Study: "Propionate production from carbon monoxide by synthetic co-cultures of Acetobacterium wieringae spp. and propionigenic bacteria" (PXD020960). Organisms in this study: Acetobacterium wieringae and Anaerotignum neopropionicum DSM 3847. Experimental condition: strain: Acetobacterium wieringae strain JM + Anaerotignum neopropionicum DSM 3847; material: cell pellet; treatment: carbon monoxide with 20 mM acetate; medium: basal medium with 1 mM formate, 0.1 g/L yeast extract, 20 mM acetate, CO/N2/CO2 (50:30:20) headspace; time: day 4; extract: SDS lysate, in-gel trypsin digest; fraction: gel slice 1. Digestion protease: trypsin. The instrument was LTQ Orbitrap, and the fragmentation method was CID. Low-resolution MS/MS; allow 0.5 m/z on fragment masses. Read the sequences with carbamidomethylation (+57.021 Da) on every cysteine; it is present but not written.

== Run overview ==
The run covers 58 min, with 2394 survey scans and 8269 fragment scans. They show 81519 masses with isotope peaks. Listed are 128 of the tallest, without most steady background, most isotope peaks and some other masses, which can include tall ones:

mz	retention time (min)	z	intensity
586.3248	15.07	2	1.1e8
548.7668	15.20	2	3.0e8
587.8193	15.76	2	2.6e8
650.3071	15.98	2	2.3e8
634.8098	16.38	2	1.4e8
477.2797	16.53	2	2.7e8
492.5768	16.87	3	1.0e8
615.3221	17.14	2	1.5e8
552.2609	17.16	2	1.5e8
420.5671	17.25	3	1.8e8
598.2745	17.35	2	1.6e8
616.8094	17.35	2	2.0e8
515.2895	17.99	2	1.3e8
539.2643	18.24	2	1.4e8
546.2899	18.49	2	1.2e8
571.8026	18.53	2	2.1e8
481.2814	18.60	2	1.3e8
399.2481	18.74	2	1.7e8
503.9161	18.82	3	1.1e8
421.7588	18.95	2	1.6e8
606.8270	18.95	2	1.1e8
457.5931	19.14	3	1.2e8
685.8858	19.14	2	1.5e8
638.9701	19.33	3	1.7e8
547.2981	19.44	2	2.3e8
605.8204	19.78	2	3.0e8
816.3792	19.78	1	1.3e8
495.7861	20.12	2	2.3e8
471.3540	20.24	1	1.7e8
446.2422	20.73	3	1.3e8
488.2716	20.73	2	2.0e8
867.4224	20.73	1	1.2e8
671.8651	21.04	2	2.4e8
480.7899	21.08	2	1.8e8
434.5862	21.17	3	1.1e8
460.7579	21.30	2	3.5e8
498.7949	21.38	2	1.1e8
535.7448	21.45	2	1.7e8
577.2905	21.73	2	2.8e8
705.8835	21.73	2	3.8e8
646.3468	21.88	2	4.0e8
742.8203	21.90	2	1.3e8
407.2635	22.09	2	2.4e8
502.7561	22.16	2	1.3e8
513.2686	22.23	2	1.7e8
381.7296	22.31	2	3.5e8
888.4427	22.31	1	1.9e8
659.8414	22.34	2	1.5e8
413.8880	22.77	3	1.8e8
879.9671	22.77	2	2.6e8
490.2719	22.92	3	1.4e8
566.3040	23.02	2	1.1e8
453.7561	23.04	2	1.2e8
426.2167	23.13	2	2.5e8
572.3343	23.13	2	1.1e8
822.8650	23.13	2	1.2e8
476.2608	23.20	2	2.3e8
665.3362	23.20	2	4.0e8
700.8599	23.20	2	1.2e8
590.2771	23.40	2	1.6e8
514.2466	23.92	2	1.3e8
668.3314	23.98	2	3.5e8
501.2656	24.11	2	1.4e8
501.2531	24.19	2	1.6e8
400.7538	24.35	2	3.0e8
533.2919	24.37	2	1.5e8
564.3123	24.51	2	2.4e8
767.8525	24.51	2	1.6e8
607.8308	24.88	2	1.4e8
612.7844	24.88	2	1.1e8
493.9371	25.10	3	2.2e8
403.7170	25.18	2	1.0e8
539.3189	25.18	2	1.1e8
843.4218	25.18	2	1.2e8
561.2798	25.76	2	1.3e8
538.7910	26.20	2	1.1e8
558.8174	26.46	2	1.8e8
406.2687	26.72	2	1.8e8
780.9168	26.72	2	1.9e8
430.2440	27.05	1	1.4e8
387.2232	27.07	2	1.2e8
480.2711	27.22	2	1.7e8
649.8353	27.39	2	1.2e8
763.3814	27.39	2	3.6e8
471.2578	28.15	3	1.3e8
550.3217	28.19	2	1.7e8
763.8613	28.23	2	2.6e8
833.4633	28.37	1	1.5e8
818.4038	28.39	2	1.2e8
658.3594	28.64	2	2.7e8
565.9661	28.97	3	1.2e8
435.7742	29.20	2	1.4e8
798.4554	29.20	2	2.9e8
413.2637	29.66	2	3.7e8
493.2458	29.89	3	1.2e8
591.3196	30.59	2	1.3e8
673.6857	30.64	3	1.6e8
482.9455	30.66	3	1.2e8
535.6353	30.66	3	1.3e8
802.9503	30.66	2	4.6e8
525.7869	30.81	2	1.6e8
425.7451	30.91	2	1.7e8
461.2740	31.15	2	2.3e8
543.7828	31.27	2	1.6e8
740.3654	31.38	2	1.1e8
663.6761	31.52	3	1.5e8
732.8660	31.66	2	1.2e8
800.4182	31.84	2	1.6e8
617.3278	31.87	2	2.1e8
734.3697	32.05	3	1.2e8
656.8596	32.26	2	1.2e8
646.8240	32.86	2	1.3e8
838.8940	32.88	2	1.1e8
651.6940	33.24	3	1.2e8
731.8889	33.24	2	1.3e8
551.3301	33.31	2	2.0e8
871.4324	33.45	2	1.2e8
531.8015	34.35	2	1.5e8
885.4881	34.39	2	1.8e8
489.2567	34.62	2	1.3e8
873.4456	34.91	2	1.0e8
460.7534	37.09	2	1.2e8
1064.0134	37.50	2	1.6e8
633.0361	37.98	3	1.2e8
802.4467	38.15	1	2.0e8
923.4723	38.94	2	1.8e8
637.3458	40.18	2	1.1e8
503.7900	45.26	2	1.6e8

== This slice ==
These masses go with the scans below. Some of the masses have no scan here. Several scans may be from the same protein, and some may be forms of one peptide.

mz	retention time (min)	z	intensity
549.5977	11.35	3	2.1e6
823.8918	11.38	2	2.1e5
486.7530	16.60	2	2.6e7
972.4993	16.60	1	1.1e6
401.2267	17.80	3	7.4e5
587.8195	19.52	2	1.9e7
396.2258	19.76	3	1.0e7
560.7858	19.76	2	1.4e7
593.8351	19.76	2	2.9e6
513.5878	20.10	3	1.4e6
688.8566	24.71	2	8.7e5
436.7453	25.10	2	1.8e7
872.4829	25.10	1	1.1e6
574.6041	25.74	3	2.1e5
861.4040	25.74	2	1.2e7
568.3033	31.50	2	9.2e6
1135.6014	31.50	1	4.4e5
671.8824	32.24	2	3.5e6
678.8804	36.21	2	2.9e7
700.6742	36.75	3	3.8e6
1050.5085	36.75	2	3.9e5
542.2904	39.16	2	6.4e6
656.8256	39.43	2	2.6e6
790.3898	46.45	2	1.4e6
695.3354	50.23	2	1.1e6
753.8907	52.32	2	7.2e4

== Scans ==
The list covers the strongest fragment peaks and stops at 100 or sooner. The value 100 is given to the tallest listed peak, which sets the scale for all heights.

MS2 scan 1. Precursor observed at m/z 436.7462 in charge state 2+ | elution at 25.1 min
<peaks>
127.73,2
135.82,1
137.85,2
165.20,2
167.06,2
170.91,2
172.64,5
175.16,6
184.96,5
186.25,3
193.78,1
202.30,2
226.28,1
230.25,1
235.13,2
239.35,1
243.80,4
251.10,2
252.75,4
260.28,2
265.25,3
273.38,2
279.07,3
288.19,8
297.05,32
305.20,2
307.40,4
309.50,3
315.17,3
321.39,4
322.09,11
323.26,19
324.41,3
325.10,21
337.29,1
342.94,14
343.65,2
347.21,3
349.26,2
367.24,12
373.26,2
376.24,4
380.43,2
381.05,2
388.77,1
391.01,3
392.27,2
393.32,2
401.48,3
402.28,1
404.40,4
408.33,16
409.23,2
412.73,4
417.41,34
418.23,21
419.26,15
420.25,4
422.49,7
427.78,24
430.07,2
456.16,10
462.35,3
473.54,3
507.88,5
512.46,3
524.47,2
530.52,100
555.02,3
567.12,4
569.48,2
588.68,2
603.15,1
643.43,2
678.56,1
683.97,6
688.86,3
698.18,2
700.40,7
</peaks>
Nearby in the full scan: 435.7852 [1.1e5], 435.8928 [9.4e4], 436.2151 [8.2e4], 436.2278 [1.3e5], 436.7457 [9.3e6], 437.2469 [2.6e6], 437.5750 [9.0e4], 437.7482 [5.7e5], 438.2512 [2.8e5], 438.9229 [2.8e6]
What it could be:
1) GDGLIEIR | 99%
Protein: Alanine--tRNA ligase (alaS, A0A5D0WUJ6)
Annotation: 175.16 y1, 288.19 y2, 417.41 y3, 530.52 y4, 643.43 y5, 322.09 y5^2, 700.40 y6, 408.33 y7^2, 342.94 b4, 456.16 b5, 325.10 b4-18, 427.78 precursor-18^2

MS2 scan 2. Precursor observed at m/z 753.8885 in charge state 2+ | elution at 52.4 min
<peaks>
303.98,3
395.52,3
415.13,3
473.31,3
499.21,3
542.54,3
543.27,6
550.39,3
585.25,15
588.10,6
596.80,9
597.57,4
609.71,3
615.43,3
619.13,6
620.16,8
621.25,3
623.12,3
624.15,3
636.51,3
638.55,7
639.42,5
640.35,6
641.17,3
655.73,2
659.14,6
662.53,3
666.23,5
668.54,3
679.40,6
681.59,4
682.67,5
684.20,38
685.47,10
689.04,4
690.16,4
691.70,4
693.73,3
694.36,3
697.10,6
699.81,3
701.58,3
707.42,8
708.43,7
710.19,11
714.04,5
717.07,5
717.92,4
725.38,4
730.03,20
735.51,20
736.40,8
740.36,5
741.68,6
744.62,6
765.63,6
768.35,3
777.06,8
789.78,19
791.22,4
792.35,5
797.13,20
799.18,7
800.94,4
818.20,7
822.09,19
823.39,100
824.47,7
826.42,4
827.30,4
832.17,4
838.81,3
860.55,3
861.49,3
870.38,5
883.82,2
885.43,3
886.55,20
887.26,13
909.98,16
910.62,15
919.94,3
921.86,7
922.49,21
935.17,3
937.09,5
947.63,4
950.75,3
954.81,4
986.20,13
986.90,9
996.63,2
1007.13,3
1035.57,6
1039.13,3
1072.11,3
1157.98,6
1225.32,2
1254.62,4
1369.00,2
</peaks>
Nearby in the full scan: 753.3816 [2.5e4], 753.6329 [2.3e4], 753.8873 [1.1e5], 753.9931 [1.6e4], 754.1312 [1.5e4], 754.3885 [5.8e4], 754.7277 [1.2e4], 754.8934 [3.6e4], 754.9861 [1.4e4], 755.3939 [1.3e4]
What it could be:
1) AGDEVLVLLDQTSF | 80%
Protein: Alanine--tRNA ligase (alaS, A0A5D0WUJ6), if the peptide is right
Annotation: 710.19 y6, 823.39 y7, 922.49 y8, 1035.57 y9, 585.25 b6, 684.20 b7, 797.13 b8, 910.62 b9, 1254.62 b12, 666.23 b7-18, 824.47 y7 M+1

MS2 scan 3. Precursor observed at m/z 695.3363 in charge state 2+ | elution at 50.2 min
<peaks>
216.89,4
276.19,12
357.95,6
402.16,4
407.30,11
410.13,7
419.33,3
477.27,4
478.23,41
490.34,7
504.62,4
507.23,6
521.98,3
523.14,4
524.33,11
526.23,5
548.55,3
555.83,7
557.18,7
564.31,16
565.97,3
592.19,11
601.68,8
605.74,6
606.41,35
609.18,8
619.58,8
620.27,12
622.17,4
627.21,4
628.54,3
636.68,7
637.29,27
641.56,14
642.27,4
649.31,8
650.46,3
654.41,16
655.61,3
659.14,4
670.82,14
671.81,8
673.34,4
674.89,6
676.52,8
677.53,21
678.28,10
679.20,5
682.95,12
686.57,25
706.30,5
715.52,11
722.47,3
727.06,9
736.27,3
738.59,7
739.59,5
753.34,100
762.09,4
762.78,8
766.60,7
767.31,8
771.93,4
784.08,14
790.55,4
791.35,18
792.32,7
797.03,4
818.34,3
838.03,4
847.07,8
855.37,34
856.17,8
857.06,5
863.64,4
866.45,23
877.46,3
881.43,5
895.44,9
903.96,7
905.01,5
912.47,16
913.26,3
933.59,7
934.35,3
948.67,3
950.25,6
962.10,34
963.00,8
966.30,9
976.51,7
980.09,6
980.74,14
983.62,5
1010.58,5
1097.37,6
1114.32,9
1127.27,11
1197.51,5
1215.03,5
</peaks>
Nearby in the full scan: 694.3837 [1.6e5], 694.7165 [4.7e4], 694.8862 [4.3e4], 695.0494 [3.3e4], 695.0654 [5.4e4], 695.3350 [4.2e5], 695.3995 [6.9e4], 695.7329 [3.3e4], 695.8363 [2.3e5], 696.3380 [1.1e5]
What it could be:
1) FDFNLFQAMTR | 99%
Protein: Alanine--tRNA ligase (alaS, A0A5D0WUJ6)
Annotation: 276.19 y2, 407.30 y3, 478.23 y4, 606.41 y5, 753.34 y6, 866.45 y7, 980.74 y8, 564.31 y9^2, 410.13 b3, 524.33 b4, 637.29 b5, 912.47 b7, 983.62 b8, 1114.32 b9, 507.23 b4-17, 620.27 b5-17, 767.31 b6-17, 895.44 b7-17, 966.30 b8-17, 1197.51 b10-18, 686.57 precursor-18^2

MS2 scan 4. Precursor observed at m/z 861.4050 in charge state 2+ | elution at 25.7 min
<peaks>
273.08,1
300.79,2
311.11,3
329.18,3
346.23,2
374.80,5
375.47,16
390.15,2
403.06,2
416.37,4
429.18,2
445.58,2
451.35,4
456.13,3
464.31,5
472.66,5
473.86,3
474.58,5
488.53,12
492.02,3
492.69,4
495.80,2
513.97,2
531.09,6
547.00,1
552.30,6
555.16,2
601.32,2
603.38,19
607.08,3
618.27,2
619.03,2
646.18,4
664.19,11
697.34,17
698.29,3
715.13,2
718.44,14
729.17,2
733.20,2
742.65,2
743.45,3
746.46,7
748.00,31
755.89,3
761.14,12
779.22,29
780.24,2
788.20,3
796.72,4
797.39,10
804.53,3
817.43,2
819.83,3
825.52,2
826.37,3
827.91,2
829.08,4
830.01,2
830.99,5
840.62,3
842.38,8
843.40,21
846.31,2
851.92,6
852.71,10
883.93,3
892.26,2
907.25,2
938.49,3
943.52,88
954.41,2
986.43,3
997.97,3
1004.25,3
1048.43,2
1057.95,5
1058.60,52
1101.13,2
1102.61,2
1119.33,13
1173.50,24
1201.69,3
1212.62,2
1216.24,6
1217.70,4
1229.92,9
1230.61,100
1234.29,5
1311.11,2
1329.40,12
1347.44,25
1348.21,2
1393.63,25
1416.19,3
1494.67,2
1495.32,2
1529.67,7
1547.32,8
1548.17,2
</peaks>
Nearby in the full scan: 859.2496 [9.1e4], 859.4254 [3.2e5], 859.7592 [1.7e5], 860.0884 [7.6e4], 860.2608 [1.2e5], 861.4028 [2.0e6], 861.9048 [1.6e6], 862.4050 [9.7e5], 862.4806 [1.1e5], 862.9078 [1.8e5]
What it could be:
1) AGVTYGDDPQDDISIR | 99%
Protein: Alanine--tRNA ligase (alaS, A0A5D0WUJ6)
Annotation: 375.47 y3, 488.53 y4, 603.38 y5, 718.44 y6, 943.52 y8, 1058.60 y9, 1173.50 y10, 1230.61 y11, 1393.63 y12, 697.34 y12^2, 1494.67 y13, 748.00 y13^2, 797.39 y14^2, 329.18 b4, 664.19 b7, 779.22 b8, 1119.33 b11, 1347.44 b13, 311.11 b4-18, 646.18 b7-18, 761.14 b8-18, 986.43 b10-18, 1329.40 b13-18, 1529.67 b15-18, 464.31 a5, 852.71 precursor-18^2, 780.24 b8 M+1

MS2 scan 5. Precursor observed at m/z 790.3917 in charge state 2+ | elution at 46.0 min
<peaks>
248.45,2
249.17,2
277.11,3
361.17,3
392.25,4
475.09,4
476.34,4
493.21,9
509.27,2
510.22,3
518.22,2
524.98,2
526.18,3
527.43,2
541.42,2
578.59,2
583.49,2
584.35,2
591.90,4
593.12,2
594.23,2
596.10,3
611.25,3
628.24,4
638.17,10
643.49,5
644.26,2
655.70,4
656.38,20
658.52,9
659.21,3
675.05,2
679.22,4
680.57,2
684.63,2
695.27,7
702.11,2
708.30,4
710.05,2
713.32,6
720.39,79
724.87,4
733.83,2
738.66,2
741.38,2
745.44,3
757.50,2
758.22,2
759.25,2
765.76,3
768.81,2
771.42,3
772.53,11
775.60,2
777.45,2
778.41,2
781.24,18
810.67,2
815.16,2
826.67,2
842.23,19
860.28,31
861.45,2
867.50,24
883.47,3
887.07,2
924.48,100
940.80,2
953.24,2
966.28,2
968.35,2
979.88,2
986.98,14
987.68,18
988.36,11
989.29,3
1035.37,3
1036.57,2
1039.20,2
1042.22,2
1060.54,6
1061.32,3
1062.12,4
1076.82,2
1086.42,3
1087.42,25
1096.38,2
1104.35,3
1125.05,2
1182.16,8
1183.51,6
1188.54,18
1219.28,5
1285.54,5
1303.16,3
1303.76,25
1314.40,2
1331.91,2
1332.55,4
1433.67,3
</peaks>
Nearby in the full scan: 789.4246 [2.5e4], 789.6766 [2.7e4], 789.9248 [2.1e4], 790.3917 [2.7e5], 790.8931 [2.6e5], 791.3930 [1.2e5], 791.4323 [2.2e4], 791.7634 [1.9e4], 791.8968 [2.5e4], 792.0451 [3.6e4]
What it could be:
1) LYDTYGFPFDLTK | 99%
Protein: Alanine--tRNA ligase (alaS, A0A5D0WUJ6)
Annotation: 361.17 y3, 476.34 y4, 720.39 y6, 867.50 y7, 924.48 y8, 1087.42 y9, 1188.54 y10, 1303.76 y11, 277.11 b2, 392.25 b3, 493.21 b4, 656.38 b5, 713.32 b6, 860.28 b7, 1332.55 b11, 1433.67 b12, 1285.54 y11-18, 638.17 b5-18, 695.27 b6-18, 842.23 b7-18, 1086.42 b9-18, 628.24 a5, 781.24 precursor-18^2, 861.45 b7 M+1

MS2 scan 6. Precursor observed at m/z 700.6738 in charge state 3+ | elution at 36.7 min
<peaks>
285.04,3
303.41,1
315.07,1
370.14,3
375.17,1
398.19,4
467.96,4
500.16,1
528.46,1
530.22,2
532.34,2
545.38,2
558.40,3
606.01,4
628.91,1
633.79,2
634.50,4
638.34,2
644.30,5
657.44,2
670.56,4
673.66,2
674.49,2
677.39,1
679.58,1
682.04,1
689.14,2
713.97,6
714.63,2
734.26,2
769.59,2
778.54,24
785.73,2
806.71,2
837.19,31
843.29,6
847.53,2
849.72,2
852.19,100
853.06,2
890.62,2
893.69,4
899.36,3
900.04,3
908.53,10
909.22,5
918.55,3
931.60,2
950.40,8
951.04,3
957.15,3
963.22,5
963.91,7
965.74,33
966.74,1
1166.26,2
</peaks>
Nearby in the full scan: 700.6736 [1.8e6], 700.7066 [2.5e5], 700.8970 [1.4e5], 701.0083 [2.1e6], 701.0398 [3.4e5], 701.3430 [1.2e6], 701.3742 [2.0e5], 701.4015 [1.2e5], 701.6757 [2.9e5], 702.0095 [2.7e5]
What it could be:
1) GLNIFESEFEKEM(ox)QVQR | 99%
Protein: Alanine--tRNA ligase (alaS, A0A5D0WUJ6)
Annotation: 467.96 y7^2, 532.34 y8^2, 670.56 y10^2, 713.97 y11^2, 778.54 y12^2, 852.19 y13^2, 908.53 y14^2, 965.74 y15^2, 398.19 b4

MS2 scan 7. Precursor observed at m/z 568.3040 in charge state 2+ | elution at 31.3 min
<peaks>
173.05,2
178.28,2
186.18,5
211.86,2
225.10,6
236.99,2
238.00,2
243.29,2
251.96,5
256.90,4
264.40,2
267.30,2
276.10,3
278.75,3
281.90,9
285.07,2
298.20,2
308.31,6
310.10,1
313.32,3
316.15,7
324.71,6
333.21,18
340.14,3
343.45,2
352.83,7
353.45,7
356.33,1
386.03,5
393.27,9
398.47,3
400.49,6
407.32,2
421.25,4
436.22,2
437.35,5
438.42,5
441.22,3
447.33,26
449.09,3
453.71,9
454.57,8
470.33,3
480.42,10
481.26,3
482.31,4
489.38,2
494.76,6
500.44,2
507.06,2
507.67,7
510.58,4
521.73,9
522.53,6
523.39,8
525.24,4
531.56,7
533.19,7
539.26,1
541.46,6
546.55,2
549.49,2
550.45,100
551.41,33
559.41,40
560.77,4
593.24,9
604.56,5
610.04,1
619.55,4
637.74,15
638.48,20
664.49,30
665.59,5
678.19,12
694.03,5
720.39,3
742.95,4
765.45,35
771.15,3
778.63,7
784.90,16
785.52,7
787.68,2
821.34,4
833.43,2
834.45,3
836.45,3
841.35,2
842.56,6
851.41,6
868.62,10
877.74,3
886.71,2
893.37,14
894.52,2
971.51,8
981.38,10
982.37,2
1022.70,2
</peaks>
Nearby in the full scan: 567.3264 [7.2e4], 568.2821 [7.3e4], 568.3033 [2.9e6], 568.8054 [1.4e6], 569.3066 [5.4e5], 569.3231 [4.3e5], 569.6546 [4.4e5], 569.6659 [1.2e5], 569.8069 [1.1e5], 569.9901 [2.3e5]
What it could be:
1) ELGATALFGEK | 99%
Protein: Alanine--tRNA ligase (alaS, A0A5D0WUJ6)
Annotation: 276.10 y2, 333.21 y3, 480.42 y4, 593.24 y5, 664.49 y6, 765.45 y7, 836.45 y8, 893.37 y9, 447.33 y9^2, 243.29 b2, 316.15 y3-17, 225.10 b2-18, 525.24 b6-18, 638.48 b7-18, 785.52 b8-18, 842.56 b9-18, 971.51 b10-18, 559.41 precursor-18^2, 481.26 y4 M+1, 665.59 y6 M+1, 894.52 y9 M+1

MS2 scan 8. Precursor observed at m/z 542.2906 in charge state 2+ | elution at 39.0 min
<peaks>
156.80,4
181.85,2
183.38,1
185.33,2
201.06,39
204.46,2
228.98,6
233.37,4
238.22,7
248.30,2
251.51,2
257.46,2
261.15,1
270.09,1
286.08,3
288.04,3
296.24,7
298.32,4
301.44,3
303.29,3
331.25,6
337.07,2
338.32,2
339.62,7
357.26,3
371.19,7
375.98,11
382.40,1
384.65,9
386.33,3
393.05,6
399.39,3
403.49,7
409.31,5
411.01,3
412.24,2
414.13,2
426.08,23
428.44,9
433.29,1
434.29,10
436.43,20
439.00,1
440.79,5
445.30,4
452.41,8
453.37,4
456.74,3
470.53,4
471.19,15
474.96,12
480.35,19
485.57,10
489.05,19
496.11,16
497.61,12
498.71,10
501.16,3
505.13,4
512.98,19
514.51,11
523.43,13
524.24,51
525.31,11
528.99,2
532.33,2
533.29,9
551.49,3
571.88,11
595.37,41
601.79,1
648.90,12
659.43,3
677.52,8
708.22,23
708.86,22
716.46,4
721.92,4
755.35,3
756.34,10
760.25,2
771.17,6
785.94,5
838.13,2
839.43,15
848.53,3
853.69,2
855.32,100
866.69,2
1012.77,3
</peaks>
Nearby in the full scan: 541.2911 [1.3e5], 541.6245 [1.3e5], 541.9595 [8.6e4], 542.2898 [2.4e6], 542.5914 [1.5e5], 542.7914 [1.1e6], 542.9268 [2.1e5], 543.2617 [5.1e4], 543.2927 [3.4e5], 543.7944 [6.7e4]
What it could be:
1) DLFLYDVAK | 80%
Protein: Alanine--tRNA ligase (alaS, A0A5D0WUJ6), if the peptide is right
Annotation: 595.37 y5, 708.22 y6, 855.32 y7, 428.44 y7^2, 228.98 b2, 375.98 b3, 489.05 b4, 414.13 y4-18, 471.19 b4-18, 201.06 a2, 533.29 precursor-18^2

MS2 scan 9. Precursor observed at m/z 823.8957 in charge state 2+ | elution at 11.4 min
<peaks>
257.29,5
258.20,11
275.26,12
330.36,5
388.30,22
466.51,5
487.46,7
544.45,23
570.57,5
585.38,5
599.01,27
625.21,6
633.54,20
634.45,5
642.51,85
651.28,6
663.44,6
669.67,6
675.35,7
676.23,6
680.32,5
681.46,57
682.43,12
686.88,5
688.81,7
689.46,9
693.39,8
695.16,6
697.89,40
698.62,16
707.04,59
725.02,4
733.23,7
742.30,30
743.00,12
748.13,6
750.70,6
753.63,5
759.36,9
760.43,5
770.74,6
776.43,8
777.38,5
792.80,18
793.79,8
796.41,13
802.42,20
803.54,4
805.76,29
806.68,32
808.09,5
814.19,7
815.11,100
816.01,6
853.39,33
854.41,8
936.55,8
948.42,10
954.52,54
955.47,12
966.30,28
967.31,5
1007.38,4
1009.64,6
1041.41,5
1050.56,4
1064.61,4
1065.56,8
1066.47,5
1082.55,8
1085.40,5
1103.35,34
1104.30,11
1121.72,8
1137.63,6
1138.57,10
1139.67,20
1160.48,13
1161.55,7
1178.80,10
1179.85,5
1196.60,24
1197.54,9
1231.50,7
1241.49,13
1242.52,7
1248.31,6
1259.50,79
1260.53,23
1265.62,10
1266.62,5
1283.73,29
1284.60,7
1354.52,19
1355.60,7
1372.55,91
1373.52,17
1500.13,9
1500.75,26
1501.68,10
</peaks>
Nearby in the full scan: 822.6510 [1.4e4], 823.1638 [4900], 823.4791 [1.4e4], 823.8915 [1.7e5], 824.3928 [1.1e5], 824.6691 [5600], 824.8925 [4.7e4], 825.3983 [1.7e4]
What it could be:
1) YAESGGQTGDHGVIQK | 99%
Protein: Alanine--tRNA ligase (alaS, A0A5D0WUJ6)
Annotation: 275.26 y2, 388.30 y3, 487.46 y4, 544.45 y5, 681.46 y6, 796.41 y7, 853.39 y8, 954.52 y9, 1082.55 y10, 1139.67 y11, 1196.60 y12, 599.01 y12^2, 1283.73 y13, 642.51 y13^2, 707.04 y14^2, 742.30 y15^2, 693.39 b7, 966.30 b10, 1103.35 b11, 1160.48 b12, 1259.50 b13, 1372.55 b14, 1500.75 b15, 257.29 y2-18, 258.20 y2-17, 663.44 y6-18, 936.55 y9-18, 1064.61 y10-18, 1065.56 y10-17, 1121.72 y11-18, 1265.62 y13-18, 633.54 y13-18^2, 697.89 y14-18^2, 675.35 b7-18, 776.43 b8-18, 948.42 b10-18, 1085.40 b11-18, 1241.49 b13-18, 1354.52 b14-18, 815.11 precursor-18^2, 682.43 y6 M+1, 854.41 y8 M+1, 955.47 y9 M+1, 967.31 b10 M+1, 1066.47 y10-17 M+1, 1104.30 b11 M+1, 1161.55 b12 M+1, 1197.54 y12 M+1, 1260.53 b13 M+1, 1284.60 y13 M+1, 1373.52 b14 M+1, 1501.68 b15 M+1

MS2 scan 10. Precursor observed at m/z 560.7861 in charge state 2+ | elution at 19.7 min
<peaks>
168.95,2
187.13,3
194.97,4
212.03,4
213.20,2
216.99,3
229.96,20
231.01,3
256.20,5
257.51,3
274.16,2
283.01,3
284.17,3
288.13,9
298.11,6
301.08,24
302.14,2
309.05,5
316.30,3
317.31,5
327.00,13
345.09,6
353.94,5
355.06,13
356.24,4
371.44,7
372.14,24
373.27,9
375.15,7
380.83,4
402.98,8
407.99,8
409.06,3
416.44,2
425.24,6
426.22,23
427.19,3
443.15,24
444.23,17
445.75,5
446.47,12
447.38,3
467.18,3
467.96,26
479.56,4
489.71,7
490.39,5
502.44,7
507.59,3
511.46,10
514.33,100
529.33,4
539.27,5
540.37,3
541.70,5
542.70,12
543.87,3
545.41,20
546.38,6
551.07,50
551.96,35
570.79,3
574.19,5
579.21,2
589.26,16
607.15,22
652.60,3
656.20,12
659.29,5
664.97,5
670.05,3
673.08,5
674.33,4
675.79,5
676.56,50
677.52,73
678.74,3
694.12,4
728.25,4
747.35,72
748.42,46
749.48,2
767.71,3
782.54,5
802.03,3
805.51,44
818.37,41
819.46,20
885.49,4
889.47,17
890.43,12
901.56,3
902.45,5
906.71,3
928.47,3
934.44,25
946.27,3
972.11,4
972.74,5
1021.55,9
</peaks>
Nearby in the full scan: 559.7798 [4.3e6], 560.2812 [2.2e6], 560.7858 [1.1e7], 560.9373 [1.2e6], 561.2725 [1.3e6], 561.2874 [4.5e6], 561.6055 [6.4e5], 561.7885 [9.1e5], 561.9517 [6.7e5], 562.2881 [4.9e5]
What it could be:
1) VSEGAYPELR | 99%
Protein: Alanine--tRNA ligase (alaS, A0A5D0WUJ6)
Annotation: 514.33 y4, 677.52 y5, 748.42 y6, 805.51 y7, 934.44 y8, 467.96 y8^2, 1021.55 y9, 511.46 y9^2, 187.13 b2, 316.30 b3, 444.23 b5, 607.15 b6, 298.11 b3-18, 355.06 b4-18, 426.22 b5-18, 589.26 b6-18, 928.47 b9-18, 288.13 a3 or y2, 356.24 b4-18 M+1, 427.19 b5-18 M+1, 749.48 y6 M+1

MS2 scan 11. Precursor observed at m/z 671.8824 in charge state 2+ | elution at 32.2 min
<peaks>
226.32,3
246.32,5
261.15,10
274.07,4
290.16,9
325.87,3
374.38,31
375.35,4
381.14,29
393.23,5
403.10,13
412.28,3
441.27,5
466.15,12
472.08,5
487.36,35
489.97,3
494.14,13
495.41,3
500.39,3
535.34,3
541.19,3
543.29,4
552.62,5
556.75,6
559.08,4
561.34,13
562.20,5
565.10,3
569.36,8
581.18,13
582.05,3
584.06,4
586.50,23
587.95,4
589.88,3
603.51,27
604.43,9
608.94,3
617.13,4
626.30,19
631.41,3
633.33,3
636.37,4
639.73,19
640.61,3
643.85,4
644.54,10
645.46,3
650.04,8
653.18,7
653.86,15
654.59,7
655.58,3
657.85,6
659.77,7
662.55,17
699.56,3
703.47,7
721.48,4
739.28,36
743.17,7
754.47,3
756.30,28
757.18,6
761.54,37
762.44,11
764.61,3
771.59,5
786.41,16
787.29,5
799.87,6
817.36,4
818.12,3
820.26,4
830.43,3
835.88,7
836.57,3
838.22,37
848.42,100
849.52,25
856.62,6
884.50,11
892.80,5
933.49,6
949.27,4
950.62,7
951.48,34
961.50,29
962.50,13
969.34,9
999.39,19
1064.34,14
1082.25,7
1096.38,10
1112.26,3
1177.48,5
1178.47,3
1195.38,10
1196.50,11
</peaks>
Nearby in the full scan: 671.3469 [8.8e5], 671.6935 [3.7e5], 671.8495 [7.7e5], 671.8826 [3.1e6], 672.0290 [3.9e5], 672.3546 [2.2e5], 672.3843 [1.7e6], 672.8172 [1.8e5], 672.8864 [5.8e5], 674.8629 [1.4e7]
What it could be:
1) ETIDQGLVILNK | 99%
Protein: Alanine--tRNA ligase (alaS, A0A5D0WUJ6)
Annotation: 261.15 y2, 374.38 y3, 487.36 y4, 586.50 y5, 699.56 y6, 756.30 y7, 884.50 y8, 999.39 y9, 644.54 b6, 856.62 b8, 969.34 b9, 1196.50 b11, 441.27 b4-18, 626.30 b6-18, 739.28 b7-18, 951.48 b9-18, 375.35 y3 M+1, 645.46 b6 M+1, 757.18 y7 M+1

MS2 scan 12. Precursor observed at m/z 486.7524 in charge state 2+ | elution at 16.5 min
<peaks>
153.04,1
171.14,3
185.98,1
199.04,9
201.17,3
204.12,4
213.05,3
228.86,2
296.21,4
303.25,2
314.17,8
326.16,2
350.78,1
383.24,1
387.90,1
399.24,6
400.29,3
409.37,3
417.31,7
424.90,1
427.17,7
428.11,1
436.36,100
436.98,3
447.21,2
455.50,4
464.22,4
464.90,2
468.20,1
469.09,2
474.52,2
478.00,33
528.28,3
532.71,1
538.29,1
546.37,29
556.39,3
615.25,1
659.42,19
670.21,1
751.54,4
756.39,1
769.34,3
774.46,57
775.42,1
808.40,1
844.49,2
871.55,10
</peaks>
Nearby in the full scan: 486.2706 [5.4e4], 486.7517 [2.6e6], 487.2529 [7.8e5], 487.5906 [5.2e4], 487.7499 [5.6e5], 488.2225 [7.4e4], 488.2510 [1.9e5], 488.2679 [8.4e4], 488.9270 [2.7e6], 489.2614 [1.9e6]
What it could be:
1) TPDIENVGK | 99%
Protein: Alanine--tRNA ligase (alaS, A0A5D0WUJ6)
Annotation: 204.12 y2, 303.25 y3, 417.31 y4, 546.37 y5, 659.42 y6, 774.46 y7, 871.55 y8, 436.36 y8^2, 199.04 b2, 314.17 b3, 427.17 b4, 556.39 b5, 769.34 b7, 296.21 b3-18, 409.37 b4-18, 751.54 b7-18, 171.14 a2, 478.00 precursor-18^2, 428.11 b4 M+1, 775.42 y7 M+1

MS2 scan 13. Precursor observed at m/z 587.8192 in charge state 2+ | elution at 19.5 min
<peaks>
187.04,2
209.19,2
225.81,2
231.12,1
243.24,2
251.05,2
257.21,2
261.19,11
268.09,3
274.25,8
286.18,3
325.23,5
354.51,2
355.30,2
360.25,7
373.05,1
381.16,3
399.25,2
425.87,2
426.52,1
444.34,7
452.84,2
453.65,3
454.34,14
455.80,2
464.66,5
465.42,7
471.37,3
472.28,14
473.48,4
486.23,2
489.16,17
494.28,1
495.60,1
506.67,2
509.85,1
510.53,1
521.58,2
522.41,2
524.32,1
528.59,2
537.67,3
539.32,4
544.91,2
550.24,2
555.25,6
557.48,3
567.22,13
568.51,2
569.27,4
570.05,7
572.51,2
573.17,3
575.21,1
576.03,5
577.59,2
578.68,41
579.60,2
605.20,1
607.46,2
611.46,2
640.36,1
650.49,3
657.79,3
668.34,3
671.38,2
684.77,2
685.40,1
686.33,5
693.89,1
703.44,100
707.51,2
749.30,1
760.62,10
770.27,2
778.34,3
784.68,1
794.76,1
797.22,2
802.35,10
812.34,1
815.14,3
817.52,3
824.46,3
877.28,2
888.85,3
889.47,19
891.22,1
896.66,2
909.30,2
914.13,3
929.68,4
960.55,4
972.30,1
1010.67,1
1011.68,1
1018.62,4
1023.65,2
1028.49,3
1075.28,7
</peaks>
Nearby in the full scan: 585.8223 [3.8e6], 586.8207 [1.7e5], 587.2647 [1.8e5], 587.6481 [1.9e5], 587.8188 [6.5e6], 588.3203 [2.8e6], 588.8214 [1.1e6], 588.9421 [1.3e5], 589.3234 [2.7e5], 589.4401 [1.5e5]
What it could be:
1) VGESVITEVNK | 99%
Protein: Alanine--tRNA ligase (alaS, A0A5D0WUJ6)
Annotation: 261.19 y2, 360.25 y3, 489.16 y4, 703.44 y6, 802.35 y7, 889.47 y8, 1018.62 y9, 286.18 b3, 472.28 b5, 1028.49 b10, 243.24 y2-18, 268.09 b3-18, 355.30 b4-18, 454.34 b5-18, 567.22 b6-18, 668.34 b7-18, 578.68 precursor-18^2, 473.48 b5 M+1

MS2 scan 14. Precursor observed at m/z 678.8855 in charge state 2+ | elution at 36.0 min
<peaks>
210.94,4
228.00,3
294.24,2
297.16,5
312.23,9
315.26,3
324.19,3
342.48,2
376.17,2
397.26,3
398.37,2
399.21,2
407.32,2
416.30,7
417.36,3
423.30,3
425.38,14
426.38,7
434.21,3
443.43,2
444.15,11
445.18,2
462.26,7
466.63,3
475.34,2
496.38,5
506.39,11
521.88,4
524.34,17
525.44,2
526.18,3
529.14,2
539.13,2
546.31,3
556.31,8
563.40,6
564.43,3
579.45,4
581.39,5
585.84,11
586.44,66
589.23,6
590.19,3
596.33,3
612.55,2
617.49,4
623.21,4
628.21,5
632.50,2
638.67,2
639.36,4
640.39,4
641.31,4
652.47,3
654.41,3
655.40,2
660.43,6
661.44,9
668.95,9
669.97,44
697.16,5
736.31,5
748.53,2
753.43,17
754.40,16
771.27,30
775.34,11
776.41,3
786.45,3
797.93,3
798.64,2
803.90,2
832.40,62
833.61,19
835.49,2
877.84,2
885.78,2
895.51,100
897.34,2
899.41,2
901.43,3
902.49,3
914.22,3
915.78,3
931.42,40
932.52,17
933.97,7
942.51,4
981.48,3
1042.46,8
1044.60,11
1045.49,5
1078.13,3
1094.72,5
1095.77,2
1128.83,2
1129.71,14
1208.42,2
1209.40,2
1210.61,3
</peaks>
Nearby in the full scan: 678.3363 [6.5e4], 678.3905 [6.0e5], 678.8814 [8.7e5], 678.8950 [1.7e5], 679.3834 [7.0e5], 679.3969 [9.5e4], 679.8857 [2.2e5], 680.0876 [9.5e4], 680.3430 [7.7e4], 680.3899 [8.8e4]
What it could be:
1) LNSFPLVPINDK | 90%
Protein: Alanine--tRNA ligase (alaS, A0A5D0WUJ6)
Annotation: 376.17 y3, 586.44 y5, 895.51 y8, 1042.46 y9, 1129.71 y10, 228.00 b2, 462.26 b4, 771.27 b7, 981.48 b9, 1210.61 b11, 556.31 y10-18^2, 297.16 b3-18, 444.15 b4-18, 753.43 b7-18, 434.21 a4, 669.97 precursor-18^2

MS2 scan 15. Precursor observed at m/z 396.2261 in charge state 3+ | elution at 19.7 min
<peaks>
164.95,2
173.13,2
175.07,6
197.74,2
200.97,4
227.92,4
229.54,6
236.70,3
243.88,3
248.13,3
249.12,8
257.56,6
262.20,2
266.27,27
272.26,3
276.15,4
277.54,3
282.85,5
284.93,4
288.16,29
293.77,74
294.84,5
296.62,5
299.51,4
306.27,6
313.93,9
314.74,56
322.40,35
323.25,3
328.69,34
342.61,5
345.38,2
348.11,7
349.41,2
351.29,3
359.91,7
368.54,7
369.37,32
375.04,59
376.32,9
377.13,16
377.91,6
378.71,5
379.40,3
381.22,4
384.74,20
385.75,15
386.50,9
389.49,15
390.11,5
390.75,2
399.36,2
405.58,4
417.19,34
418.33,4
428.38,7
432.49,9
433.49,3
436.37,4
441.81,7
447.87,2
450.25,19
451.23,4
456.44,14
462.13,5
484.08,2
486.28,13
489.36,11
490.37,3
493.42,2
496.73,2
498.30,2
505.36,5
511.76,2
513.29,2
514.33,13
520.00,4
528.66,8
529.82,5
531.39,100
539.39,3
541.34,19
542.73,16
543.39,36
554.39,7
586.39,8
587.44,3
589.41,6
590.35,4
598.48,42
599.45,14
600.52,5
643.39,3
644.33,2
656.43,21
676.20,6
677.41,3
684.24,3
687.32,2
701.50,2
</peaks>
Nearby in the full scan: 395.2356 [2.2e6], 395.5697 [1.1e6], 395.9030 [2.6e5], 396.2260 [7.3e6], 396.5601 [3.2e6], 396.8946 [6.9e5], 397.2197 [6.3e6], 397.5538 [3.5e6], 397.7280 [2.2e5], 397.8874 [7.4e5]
What it could be:
1) M(ox)KPLGLNEIR | 99%
Protein: Alanine--tRNA ligase (alaS, A0A5D0WUJ6)
Annotation: 175.07 y1, 288.16 y2, 417.19 y3, 531.39 y4, 266.27 y4^2, 701.50 y6, 456.44 y8^2, 276.15 b2, 486.28 b4, 543.39 b5, 656.43 b6, 328.69 b6^2, 450.25 b8^2, 514.33 y4-17, 313.93 y5-18^2, 418.33 y3 M+1

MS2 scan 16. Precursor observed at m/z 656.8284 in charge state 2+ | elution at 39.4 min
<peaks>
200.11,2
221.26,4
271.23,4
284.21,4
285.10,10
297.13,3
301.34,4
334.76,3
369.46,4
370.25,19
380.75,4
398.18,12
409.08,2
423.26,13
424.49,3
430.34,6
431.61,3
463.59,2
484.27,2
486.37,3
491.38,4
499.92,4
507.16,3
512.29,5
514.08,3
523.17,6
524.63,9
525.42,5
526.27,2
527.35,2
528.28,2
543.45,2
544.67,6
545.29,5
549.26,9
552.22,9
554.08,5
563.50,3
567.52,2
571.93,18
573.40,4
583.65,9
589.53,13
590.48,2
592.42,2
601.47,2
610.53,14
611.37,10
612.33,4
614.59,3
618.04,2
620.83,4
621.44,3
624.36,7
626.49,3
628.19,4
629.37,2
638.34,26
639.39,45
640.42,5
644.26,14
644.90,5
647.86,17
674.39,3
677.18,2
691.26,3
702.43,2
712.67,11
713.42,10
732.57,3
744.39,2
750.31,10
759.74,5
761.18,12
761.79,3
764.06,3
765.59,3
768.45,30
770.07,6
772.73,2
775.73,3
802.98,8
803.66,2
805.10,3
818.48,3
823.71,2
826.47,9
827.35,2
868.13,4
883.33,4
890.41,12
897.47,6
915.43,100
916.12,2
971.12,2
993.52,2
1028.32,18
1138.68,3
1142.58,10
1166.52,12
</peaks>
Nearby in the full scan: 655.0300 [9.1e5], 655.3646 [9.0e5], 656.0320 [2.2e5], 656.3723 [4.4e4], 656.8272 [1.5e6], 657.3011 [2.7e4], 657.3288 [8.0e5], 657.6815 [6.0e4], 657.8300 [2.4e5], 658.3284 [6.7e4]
What it could be:
1) GLNIFESEFEK | 99%
Protein: Alanine--tRNA ligase (alaS, A0A5D0WUJ6)
Annotation: 423.26 y3, 552.22 y4, 639.39 y5, 768.45 y6, 915.43 y7, 1142.58 y9, 571.93 y9^2, 285.10 b3, 398.18 b4, 545.29 b5, 674.39 b6, 890.41 b8, 1166.52 b10, 750.31 y6-18, 897.47 y7-18, 527.35 b5-18, 744.39 b7-17, 370.25 a4, 647.86 precursor-18^2, 640.42 y5 M+1

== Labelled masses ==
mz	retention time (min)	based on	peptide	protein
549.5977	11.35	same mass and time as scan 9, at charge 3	YAESGGQTGDHGVIQK	alaS
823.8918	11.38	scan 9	YAESGGQTGDHGVIQK	alaS
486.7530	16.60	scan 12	TPDIENVGK	alaS
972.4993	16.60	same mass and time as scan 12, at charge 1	TPDIENVGK	alaS
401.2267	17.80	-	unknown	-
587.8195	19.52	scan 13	VGESVITEVNK	alaS
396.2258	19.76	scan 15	M(ox)KPLGLNEIR	alaS
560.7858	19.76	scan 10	VSEGAYPELR	alaS
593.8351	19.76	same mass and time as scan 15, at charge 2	M(ox)KPLGLNEIR	alaS
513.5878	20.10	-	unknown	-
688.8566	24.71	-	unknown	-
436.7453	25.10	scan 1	GDGLIEIR	alaS
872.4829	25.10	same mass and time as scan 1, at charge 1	GDGLIEIR	alaS
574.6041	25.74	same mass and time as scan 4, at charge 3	AGVTYGDDPQDDISIR	alaS
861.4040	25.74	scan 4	AGVTYGDDPQDDISIR	alaS
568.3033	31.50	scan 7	ELGATALFGEK	alaS
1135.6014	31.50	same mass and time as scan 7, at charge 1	ELGATALFGEK	alaS
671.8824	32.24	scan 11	ETIDQGLVILNK	alaS
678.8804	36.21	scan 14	LNSFPLVPINDK	alaS
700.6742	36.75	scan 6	GLNIFESEFEKEM(ox)QVQR	alaS
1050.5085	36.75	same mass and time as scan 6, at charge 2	GLNIFESEFEKEM(ox)QVQR	alaS
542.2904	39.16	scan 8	DLFLYDVAK (uncertain)	alaS, if the peptide is right
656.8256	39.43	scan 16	GLNIFESEFEK	alaS
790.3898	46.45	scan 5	LYDTYGFPFDLTK	alaS
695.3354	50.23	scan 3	FDFNLFQAMTR	alaS
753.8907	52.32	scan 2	AGDEVLVLLDQTSF (uncertain)	alaS, if the peptide is right

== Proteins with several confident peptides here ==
- Scans 1, 3, 4, 5, 6, 7, 9, 10, 11, 12, 13, 14, 15 and 16: 14 peptides of Alanine--tRNA ligase (alaS, A0A5D0WUJ6). These scans cover residues 1-10, 25-36, 72-80, 259-274, 333-342, 361-372, 393-405, 412-428, 500-523, 546-556, 598-608 and 640-650 of its 879 residues. Scans 2 and 8 may belong here too.